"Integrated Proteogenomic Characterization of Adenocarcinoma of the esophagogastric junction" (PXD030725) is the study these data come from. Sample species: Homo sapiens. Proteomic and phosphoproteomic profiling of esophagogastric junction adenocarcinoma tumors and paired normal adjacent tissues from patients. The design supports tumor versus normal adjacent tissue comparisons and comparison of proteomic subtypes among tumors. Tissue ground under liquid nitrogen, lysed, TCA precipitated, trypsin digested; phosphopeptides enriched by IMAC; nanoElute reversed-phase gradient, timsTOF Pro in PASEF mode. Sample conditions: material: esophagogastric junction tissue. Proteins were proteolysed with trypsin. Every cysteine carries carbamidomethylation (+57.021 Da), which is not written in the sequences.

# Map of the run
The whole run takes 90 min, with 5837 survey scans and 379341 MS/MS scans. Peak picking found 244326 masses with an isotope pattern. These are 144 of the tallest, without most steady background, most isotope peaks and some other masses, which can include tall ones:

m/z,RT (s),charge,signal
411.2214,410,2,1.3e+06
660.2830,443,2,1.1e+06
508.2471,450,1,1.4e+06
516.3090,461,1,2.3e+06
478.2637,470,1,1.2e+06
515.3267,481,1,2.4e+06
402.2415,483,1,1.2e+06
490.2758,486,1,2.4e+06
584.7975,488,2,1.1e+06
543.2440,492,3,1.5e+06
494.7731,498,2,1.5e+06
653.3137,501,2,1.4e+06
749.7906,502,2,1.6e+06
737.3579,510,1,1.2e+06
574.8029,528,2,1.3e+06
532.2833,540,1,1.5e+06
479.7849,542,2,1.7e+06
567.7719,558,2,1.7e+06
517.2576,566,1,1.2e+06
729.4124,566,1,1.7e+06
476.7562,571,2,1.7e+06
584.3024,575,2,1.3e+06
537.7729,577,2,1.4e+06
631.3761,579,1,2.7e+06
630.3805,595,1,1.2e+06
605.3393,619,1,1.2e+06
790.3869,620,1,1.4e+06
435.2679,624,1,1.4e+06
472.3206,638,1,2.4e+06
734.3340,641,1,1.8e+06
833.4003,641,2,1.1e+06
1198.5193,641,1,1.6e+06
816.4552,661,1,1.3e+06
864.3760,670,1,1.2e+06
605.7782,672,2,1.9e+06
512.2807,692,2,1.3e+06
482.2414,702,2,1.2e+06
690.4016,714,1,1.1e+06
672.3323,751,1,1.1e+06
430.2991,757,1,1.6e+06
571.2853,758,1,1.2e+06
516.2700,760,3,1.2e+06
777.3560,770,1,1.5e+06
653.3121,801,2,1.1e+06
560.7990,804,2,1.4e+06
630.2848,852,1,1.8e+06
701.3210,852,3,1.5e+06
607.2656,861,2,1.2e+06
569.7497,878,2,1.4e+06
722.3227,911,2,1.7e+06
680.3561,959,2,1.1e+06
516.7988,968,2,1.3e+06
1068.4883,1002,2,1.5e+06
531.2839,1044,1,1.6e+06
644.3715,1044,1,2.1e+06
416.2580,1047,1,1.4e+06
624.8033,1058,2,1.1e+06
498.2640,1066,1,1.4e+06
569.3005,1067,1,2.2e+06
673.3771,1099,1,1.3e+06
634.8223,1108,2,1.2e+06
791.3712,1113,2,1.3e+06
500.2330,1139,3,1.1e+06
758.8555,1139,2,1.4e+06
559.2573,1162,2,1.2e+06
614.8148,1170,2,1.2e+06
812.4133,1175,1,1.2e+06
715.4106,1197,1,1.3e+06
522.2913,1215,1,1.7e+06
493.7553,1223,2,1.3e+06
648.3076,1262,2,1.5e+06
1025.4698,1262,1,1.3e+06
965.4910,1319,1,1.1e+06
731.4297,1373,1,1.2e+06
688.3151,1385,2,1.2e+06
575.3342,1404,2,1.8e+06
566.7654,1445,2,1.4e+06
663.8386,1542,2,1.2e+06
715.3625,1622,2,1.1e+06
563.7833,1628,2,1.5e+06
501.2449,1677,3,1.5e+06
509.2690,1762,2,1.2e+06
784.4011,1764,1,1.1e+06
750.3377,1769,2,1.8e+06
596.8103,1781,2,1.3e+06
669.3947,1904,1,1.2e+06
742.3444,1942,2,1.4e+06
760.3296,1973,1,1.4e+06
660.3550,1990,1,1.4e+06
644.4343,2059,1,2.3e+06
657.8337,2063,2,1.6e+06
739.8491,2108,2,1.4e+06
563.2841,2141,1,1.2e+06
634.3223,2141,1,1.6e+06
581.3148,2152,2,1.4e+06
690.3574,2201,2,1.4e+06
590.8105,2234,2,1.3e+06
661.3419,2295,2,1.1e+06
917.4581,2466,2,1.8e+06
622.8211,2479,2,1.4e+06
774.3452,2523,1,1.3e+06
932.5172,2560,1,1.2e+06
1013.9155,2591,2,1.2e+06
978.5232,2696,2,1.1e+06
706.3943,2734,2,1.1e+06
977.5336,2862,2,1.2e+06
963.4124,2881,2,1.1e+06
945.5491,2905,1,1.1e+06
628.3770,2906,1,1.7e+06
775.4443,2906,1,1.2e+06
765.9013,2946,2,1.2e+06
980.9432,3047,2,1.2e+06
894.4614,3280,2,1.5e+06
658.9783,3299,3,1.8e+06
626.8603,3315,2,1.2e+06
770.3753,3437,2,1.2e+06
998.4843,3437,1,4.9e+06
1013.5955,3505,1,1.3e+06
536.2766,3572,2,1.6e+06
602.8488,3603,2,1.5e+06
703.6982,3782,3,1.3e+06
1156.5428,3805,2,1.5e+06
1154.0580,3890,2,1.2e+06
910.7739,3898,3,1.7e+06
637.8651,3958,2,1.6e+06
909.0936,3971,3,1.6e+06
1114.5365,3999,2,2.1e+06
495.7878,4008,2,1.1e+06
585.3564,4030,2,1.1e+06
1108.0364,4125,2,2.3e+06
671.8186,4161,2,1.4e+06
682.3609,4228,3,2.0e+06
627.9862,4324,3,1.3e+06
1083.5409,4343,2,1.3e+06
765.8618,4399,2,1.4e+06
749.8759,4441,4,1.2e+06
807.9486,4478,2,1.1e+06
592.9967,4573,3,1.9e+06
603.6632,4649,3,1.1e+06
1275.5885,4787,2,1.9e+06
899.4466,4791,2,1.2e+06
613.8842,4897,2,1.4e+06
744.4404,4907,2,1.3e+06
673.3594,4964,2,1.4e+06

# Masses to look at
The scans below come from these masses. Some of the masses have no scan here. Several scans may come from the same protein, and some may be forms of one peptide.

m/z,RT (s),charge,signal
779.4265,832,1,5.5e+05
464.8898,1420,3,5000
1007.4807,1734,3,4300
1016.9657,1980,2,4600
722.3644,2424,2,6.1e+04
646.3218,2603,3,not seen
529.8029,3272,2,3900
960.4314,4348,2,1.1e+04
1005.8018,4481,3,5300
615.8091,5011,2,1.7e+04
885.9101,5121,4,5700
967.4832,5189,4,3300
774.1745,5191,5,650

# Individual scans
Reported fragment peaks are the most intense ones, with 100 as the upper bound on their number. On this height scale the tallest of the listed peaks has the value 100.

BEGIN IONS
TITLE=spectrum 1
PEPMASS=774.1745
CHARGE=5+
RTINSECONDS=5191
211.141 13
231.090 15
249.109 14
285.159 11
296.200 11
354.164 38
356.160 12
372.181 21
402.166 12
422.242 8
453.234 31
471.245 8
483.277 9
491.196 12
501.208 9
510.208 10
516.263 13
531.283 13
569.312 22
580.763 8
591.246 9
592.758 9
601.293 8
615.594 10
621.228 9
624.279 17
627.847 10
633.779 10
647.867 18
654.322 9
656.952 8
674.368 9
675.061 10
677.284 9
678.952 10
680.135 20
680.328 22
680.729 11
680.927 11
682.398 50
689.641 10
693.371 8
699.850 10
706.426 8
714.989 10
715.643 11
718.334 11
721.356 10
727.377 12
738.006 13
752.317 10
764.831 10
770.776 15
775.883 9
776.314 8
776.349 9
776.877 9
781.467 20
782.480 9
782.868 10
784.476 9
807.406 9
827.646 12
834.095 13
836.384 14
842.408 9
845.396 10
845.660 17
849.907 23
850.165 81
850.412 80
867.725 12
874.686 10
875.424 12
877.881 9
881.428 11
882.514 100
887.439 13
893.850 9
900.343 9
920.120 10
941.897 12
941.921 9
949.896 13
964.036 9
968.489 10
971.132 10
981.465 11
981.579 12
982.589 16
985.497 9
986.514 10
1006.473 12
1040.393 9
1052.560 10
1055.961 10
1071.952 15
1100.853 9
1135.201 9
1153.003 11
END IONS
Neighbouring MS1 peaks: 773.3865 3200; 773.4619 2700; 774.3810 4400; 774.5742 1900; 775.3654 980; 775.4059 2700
Fragment ions: 285.159 (y5^2), 354.164 (b3-H2O), 372.181 (b3), 453.234 (b4-H2O), 471.245 (b4), 569.312 (y5), 627.847 (y11^2), 682.398 (y6), 693.371 (y12^2), 770.776 (parent-NH3^5), 781.467 (y7), 882.514 (y8), 981.579 (y9)
First choice: EELVPAEETEQDKEHTCETLLMCIVTVLSHGLR, probable, 90%

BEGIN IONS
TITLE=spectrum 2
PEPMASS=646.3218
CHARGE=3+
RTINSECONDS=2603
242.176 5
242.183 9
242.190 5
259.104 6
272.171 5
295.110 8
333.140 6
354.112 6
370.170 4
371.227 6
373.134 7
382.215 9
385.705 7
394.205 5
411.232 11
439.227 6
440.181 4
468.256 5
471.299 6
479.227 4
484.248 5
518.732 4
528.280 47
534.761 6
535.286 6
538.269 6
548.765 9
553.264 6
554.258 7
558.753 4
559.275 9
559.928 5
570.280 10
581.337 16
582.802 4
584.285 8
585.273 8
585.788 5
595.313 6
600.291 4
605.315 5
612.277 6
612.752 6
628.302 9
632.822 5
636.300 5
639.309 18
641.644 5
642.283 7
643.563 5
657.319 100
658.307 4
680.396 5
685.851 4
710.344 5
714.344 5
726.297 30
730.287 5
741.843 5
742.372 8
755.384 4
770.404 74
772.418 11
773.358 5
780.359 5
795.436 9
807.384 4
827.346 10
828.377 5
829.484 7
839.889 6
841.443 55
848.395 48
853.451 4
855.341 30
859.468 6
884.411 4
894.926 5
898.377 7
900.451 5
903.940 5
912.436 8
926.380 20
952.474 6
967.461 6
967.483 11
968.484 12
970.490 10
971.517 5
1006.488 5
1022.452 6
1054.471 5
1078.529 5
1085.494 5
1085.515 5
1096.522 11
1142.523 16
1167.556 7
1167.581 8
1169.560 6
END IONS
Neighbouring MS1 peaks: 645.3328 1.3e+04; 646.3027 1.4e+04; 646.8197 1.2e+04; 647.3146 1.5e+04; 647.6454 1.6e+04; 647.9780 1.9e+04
Fragment ions: 242.183 (b2), 373.134 (internal GDEA), 385.705 (y6^2), 439.227 (internal PGGQV), 440.181 (internal EFY), 484.248 (b10^2), 528.280 (y4), 548.765 (b11^2), 553.264 (internal LEFY), 554.258 (internal PGGQVD), 581.337 (b6), 584.285 (b12^2), 639.309 (y5-H2O), 657.319 (y5), 680.396 (b7), 770.404 (y6), 795.436 (b8), 839.889 (y16-NH3^2), 841.443 (y7), 848.395 (y16^2), 903.940 (y17-NH3^2), 912.436 (y17^2), 952.474 (y8-H2O), 967.483 (b10), 968.484 (b10 isotope), 970.490 (y8), 1078.529 (b11-H2O), 1085.515 (y9), 1096.522 (b11), 1142.523 (y10), 1167.556 (b12)
First choice: LKPGGQVDGDEALEFYAK, confident, 99%

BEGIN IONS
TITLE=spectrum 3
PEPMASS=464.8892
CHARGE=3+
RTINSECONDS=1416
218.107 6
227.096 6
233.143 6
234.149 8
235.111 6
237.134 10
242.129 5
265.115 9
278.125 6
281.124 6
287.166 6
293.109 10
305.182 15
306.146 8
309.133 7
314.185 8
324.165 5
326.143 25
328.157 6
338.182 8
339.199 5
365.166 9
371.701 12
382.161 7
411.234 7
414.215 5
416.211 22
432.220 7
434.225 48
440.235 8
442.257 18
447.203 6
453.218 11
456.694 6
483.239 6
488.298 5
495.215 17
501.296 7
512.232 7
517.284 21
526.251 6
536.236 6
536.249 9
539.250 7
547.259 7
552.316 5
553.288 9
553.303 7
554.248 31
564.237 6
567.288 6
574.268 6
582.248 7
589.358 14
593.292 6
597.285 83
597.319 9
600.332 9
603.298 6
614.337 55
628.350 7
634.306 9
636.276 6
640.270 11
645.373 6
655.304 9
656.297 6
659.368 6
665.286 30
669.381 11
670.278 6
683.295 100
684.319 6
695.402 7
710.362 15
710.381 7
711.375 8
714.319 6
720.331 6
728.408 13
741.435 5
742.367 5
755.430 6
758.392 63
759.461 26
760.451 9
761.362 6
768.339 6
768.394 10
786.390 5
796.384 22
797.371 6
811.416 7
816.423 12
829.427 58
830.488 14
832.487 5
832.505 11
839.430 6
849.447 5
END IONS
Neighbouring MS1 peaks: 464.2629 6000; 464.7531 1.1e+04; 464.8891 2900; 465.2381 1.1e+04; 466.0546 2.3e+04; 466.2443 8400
Fragment ions: 287.166 (y3-H2O), 305.182 (y3), 326.143 (b3), 338.182 (internal SHI), 416.211 (y4-H2O), 434.225 (y4), 536.249 (b5-H2O), 554.248 (b5), 597.285 (y5), 655.304 (a6), 665.286 (b6-H2O), 683.295 (b6), 710.381 (y6), 796.384 (b7), 839.430 (y7)
First choice: TSHIDELYESAK, confident, 99%

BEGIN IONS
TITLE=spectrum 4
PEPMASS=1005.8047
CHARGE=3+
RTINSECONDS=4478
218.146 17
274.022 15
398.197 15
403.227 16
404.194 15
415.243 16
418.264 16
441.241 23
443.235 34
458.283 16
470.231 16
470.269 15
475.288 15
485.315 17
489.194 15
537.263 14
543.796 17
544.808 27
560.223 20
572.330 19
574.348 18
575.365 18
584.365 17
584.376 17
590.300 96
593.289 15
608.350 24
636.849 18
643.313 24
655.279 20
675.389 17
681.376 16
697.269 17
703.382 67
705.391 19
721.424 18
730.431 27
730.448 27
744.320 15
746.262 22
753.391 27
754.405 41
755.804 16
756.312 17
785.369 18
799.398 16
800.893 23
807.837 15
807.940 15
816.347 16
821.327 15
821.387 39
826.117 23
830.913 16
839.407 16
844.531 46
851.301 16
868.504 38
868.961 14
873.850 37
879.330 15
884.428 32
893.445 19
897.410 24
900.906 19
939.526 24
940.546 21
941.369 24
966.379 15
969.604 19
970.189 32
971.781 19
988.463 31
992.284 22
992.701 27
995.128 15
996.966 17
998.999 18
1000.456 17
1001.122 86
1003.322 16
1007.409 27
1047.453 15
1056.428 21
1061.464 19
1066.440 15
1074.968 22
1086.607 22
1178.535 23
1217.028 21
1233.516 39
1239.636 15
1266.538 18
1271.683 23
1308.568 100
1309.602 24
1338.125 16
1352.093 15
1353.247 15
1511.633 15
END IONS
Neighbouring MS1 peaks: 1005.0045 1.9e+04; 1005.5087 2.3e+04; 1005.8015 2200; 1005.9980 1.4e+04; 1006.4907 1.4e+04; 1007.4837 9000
Fragment ions: 218.146 (y2), 398.197 (b4-H2O), 470.269 (y9^2), 485.315 (y5), 584.376 (y6), 643.313 (b6-NH3), 721.424 (y7), 753.391 (y14^2), 755.804 (b13^2), 756.312 (b13^2 isotope), 868.504 (y8), 884.428 (b8), 939.526 (y9), 1086.607 (y10), 1178.535 (y21^2), 1271.683 (y12)
First choice: NTLSLMHSCGMYDFSGQFAFHVGLPAK, probable, 90%

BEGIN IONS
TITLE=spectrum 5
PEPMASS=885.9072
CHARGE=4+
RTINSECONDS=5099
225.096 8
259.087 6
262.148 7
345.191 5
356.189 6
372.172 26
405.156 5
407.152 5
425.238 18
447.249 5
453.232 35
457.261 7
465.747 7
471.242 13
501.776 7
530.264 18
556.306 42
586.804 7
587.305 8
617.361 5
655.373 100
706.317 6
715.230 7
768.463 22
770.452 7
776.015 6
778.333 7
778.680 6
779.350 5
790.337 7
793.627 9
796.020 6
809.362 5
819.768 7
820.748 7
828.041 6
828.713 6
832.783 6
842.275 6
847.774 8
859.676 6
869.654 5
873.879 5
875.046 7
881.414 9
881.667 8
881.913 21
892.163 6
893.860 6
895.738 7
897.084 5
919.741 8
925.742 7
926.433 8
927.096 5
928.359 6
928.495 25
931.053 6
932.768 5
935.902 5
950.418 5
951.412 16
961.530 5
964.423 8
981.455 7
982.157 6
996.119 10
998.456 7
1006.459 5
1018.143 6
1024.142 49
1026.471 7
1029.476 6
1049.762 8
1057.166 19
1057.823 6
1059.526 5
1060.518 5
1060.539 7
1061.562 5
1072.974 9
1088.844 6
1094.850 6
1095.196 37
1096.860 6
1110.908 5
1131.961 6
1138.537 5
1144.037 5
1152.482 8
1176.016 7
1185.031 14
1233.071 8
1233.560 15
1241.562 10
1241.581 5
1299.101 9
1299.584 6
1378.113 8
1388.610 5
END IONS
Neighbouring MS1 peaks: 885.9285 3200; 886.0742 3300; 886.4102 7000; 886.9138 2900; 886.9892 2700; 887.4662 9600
Compared with scan 1, the neutral mass is about 326.24 Da lighter. The peaks in common include scan 1's b3 and b4. Moved by the same mass, divided by the ion's charge: that scan's y12^2 to 530.264 (y9^2 here).
Fragment ions: 225.096 (y2-H2O), 259.087 (b2), 356.189 (y3), 372.172 (b3), 453.232 (b4-H2O), 457.261 (internal ETLL), 471.242 (b4), 530.264 (y9^2), 556.306 (y5), 586.804 (y10^2), 587.305 (y10^2 isotope), 655.373 (y6), 768.463 (y7), 790.337 (b20^3), 828.041 (b21^3), 873.879 (b15-H2O^2), 881.414 (parent-H2O^4), 881.667 (parent-NH3^4), 881.913 (parent-NH3^4 isotope), 928.495 (y8), 998.456 (b9), 1024.142 (y26^3), 1029.476 (b26^3), 1057.166 (y27^3), 1059.526 (y9), 1094.850 (y28^3), 1176.016 (b20-H2O^2), 1185.031 (b20^2), 1233.071 (b21-NH3^2), 1241.562 (b21^2), 1378.113 (b23-H2O^2)
First choice: EELVPAEETEQDKEHTCETLLMCIVTVLSH, probable, 90%

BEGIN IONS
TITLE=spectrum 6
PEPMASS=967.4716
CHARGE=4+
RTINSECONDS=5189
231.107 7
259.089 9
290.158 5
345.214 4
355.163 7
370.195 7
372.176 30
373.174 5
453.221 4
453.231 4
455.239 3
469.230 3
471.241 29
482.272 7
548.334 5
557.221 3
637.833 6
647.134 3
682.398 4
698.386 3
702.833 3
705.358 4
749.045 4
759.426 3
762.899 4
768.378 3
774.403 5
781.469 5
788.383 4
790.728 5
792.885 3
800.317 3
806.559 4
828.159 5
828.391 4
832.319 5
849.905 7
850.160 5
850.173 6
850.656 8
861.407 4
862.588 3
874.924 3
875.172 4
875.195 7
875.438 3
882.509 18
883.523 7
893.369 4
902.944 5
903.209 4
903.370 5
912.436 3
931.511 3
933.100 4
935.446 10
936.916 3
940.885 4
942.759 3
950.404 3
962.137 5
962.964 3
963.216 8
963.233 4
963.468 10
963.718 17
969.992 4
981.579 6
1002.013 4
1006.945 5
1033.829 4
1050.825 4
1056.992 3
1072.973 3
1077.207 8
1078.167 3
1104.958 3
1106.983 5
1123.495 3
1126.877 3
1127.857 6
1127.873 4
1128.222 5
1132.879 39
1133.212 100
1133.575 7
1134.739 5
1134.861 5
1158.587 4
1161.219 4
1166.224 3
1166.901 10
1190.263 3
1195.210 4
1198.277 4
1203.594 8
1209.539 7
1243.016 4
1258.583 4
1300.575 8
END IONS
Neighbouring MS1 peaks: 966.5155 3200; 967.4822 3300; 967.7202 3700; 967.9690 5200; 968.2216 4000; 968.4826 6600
The same neutral mass as scan 1, at another charge and at about the same time. Recurring here: scan 1's b3, b4, y6, y7, y8 and y9.
Fragment ions: 259.089 (b2), 372.176 (b3), 453.231 (b4-H2O), 471.241 (b4), 682.398 (y6), 768.378 (b7), 781.469 (y7), 882.509 (y8), 902.944 (y31^4), 962.964 (parent-H2O^4), 963.216 (parent-NH3^4), 963.468 (parent-NH3^4 isotope), 963.718 (parent-NH3^4 2nd isotope), 981.579 (y9), 1033.829 (y26^3), 1132.879 (y29^3), 1133.212 (y29^3 isotope), 1203.594 (y31^3)
First choice: EELVPAEETEQDKEHTCETLLMCIVTVLSHGLR, probable, 90%

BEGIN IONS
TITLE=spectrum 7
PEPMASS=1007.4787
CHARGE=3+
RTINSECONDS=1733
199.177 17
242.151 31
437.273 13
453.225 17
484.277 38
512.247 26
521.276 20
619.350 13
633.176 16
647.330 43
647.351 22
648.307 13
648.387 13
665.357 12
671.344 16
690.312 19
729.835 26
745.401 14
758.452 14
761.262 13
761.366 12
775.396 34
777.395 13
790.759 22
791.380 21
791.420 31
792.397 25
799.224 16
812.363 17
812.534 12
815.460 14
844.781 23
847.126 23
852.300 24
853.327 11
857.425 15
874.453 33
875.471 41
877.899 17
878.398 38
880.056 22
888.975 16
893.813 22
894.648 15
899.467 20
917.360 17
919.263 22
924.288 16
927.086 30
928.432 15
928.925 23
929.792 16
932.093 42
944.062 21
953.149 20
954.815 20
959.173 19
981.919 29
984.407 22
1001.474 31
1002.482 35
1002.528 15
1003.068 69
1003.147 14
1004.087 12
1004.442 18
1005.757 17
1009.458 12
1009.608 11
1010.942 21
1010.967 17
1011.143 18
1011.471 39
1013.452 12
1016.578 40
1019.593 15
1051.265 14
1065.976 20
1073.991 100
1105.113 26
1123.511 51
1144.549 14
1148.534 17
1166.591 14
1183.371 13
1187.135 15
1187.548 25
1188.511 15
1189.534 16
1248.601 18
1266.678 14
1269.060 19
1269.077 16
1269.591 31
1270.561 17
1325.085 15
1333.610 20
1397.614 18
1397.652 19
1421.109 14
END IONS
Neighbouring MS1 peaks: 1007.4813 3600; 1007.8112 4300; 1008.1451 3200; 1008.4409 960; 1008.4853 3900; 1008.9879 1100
Fragment ions: none made
First choice: unidentified

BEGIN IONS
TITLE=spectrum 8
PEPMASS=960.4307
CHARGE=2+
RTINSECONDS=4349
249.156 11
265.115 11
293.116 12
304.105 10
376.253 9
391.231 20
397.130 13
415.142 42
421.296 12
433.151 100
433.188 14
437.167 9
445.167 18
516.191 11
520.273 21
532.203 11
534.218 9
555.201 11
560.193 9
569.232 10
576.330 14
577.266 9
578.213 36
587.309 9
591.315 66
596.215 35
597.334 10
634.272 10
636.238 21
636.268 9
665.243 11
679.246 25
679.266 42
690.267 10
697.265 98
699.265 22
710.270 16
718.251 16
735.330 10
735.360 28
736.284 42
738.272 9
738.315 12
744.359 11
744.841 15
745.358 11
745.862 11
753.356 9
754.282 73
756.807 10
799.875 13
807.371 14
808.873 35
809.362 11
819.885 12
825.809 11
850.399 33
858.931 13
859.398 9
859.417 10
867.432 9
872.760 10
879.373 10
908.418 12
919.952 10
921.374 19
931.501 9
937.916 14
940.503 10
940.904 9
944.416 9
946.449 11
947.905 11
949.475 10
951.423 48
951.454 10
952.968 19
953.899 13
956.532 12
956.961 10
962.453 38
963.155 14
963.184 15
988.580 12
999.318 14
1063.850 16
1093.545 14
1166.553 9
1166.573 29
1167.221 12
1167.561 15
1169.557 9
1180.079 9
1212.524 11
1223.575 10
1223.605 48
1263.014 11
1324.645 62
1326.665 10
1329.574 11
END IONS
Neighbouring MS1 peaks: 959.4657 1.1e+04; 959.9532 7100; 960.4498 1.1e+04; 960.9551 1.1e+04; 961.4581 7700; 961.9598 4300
Fragment ions: 265.115 (internal YT), 391.231 (y3), 415.142 (b4-H2O), 433.151 (b4), 520.273 (y4), 578.213 (b5-H2O), 591.315 (y5), 596.215 (b5), 679.266 (b6-H2O), 697.265 (b6), 735.360 (y13-H2O^2), 736.284 (b7-H2O), 744.359 (y13^2), 754.282 (b7), 799.875 (y14-H2O^2), 808.873 (y14^2), 850.399 (y15-H2O^2), 859.398 (y15^2), 951.423 (parent-H2O^2), 1166.573 (y10), 1223.605 (y11), 1324.645 (y12), 1329.574 (b12)
First choice: DSTEYTGPESYVAEMIK, confident, 99%

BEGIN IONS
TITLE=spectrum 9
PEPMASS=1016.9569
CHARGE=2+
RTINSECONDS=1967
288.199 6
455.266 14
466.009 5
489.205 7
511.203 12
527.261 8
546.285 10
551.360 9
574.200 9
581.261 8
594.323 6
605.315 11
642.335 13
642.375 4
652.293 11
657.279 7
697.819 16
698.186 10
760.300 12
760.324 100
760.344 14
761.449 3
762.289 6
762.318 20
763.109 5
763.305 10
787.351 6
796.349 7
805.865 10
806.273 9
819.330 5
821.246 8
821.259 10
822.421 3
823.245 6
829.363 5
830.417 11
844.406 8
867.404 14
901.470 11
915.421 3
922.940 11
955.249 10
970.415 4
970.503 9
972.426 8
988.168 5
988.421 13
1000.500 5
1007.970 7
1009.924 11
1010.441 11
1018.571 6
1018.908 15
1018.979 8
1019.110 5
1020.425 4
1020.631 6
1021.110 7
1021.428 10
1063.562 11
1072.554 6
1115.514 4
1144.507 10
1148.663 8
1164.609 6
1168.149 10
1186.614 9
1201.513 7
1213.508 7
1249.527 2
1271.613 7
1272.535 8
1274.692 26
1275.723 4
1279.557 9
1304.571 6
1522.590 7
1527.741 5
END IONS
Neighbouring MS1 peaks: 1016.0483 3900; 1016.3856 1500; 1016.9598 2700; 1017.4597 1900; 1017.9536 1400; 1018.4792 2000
Fragment ions: none made
First choice: unidentified

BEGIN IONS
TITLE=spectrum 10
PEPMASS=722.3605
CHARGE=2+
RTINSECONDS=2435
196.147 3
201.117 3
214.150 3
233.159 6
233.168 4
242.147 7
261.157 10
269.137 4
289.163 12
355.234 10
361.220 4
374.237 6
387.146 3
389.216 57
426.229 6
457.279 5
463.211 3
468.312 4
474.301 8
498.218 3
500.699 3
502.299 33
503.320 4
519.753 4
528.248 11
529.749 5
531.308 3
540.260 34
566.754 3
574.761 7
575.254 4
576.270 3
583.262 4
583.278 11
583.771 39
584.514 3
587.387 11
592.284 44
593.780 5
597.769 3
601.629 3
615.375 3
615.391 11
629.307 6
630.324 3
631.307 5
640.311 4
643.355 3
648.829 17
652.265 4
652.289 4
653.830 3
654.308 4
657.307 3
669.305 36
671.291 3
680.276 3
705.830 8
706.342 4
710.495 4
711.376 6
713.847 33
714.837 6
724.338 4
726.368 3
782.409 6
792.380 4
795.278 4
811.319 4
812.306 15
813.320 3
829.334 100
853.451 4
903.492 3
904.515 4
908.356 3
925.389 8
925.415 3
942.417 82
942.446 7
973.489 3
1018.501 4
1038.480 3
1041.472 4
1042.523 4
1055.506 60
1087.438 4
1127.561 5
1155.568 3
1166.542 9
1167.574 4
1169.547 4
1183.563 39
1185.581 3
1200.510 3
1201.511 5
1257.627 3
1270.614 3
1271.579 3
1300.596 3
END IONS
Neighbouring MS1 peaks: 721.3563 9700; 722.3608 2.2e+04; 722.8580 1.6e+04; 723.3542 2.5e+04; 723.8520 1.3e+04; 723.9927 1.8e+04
Fragment ions: 233.168 (a2), 261.157 (b2), 289.163 (y2), 355.234 (internal LQL), 361.220 (a3), 389.216 (b3), 426.229 (y3), 502.299 (b4), 519.753 (y8-NH3^2), 528.248 (y8^2), 540.260 (y4), 583.278 (y9-H2O^2), 583.771 (y9-NH3^2), 587.387 (a5), 592.284 (y9^2), 615.391 (b5), 640.311 (y10-NH3^2), 648.829 (y10^2), 652.289 (y5-NH3), 669.305 (y5), 713.847 (parent-NH3^2), 811.319 (y6-H2O), 812.306 (y6-NH3), 829.334 (y6), 925.389 (y7-NH3), 942.417 (y7), 1018.501 (b8), 1038.480 (y8-NH3), 1055.506 (y8), 1127.561 (a9), 1155.568 (b9), 1166.542 (y9-NH3), 1183.563 (y9)
First choice: FLQLLCENHNR, confident, 99%

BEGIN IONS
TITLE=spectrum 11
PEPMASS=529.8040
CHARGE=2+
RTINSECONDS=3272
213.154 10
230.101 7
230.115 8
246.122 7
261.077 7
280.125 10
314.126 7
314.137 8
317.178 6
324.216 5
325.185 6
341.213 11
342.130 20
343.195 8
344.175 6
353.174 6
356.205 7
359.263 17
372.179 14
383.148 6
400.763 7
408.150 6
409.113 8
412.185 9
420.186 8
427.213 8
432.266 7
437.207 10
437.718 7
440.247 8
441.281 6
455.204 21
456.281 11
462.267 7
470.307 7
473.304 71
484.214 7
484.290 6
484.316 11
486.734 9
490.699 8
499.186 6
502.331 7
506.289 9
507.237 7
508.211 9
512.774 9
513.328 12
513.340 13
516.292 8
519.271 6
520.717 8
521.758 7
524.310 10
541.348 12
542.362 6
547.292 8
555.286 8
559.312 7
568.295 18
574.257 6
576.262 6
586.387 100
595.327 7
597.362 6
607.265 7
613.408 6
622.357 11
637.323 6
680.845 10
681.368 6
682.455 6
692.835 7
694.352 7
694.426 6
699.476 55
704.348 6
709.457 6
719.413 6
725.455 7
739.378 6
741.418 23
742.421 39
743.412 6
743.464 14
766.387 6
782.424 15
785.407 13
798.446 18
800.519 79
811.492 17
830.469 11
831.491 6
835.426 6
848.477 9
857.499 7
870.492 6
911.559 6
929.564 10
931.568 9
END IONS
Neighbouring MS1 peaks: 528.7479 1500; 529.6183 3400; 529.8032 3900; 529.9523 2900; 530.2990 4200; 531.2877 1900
Fragment ions: 342.130 (b3-H2O), 359.263 (y3), 400.763 (y7^2), 455.204 (b4-H2O), 456.281 (y4-NH3), 473.304 (y4), 568.295 (b5-H2O), 586.387 (y5), 682.455 (y6-NH3), 699.476 (y6), 800.519 (y7), 911.559 (y8-H2O), 929.564 (y8)
First choice: EETLLNVIK, confident, 99%

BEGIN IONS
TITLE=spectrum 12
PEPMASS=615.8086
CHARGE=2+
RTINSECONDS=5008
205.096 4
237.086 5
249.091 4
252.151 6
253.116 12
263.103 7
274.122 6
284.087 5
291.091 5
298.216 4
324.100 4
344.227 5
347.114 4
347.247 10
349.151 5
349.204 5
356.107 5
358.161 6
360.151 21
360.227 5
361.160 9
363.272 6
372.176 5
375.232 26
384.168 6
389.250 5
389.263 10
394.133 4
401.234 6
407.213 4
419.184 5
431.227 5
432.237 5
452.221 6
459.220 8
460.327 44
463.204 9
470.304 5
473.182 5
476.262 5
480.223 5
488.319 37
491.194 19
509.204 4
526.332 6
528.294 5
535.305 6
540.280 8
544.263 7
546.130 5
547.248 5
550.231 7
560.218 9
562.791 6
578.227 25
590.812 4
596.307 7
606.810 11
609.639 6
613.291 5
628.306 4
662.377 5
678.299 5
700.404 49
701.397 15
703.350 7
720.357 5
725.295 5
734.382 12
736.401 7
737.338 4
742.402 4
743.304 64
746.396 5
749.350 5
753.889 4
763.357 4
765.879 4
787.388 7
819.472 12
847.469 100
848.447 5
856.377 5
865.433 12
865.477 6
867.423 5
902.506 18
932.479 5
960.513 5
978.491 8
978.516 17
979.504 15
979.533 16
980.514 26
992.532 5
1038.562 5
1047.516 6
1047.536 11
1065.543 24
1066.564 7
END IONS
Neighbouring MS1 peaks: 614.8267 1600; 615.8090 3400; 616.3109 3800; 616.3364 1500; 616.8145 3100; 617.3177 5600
Fragment ions: 253.116 (y2), 347.247 (a3), 360.227 (internal FVI), 375.232 (b3), 460.327 (a4), 470.304 (b4-H2O), 488.319 (b4), 491.194 (internal PDFM), 578.227 (internal PDFMS), 606.810 (parent-H2O^2), 700.404 (b6), 725.295 (y6-H2O), 743.304 (y6), 819.472 (a7), 847.469 (b7), 856.377 (y7), 960.513 (b8-H2O), 978.516 (b8), 1047.536 (b9-H2O), 1065.543 (b9)
First choice: KFVIPDFMSF, confident, 99%

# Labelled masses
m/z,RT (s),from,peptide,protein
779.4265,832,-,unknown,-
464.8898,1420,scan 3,TSHIDELYESAK,GLS
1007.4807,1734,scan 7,unknown,-
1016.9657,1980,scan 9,unknown,-
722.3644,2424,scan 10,FLQLLCENHNR,ITPR1 (or a close relative)
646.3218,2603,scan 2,LKPGGQVDGDEALEFYAK,ITPR1
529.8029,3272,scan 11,EETLLNVIK,ITPR1 (or a close relative)
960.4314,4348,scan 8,DSTEYTGPESYVAEMIK,ITPR1
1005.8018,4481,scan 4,NTLSLMHSCGMYDFSGQFAFHVGLPAK,GLS (or a close relative)
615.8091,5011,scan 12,KFVIPDFMSF,GLS
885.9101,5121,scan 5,EELVPAEETEQDKEHTCETLLMCIVTVLSH,ITPR1
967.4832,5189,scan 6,EELVPAEETEQDKEHTCETLLMCIVTVLSHGLR,ITPR1
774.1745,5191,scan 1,EELVPAEETEQDKEHTCETLLMCIVTVLSHGLR,ITPR1

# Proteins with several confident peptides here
- Scans 1, 2, 5, 6, 8, 10 and 11: 6 peptides of Inositol 1,4,5-trisphosphate-gated calcium channel ITPR1 (ITPR1, Q14643). These scans cover residues 1980-1990, 2182-2199, 2432-2440, 2520-2552 and 2660-2676 of its 2758 residues. 2 of the peptides could also come from a close relative.
- Scans 3, 4 and 12: 3 peptides of Glutaminase kidney isoform, mitochondrial (GLS, O94925). These scans cover residues 218-239 and 455-481 of its 669 residues. 1 of the peptides could also come from a close relative.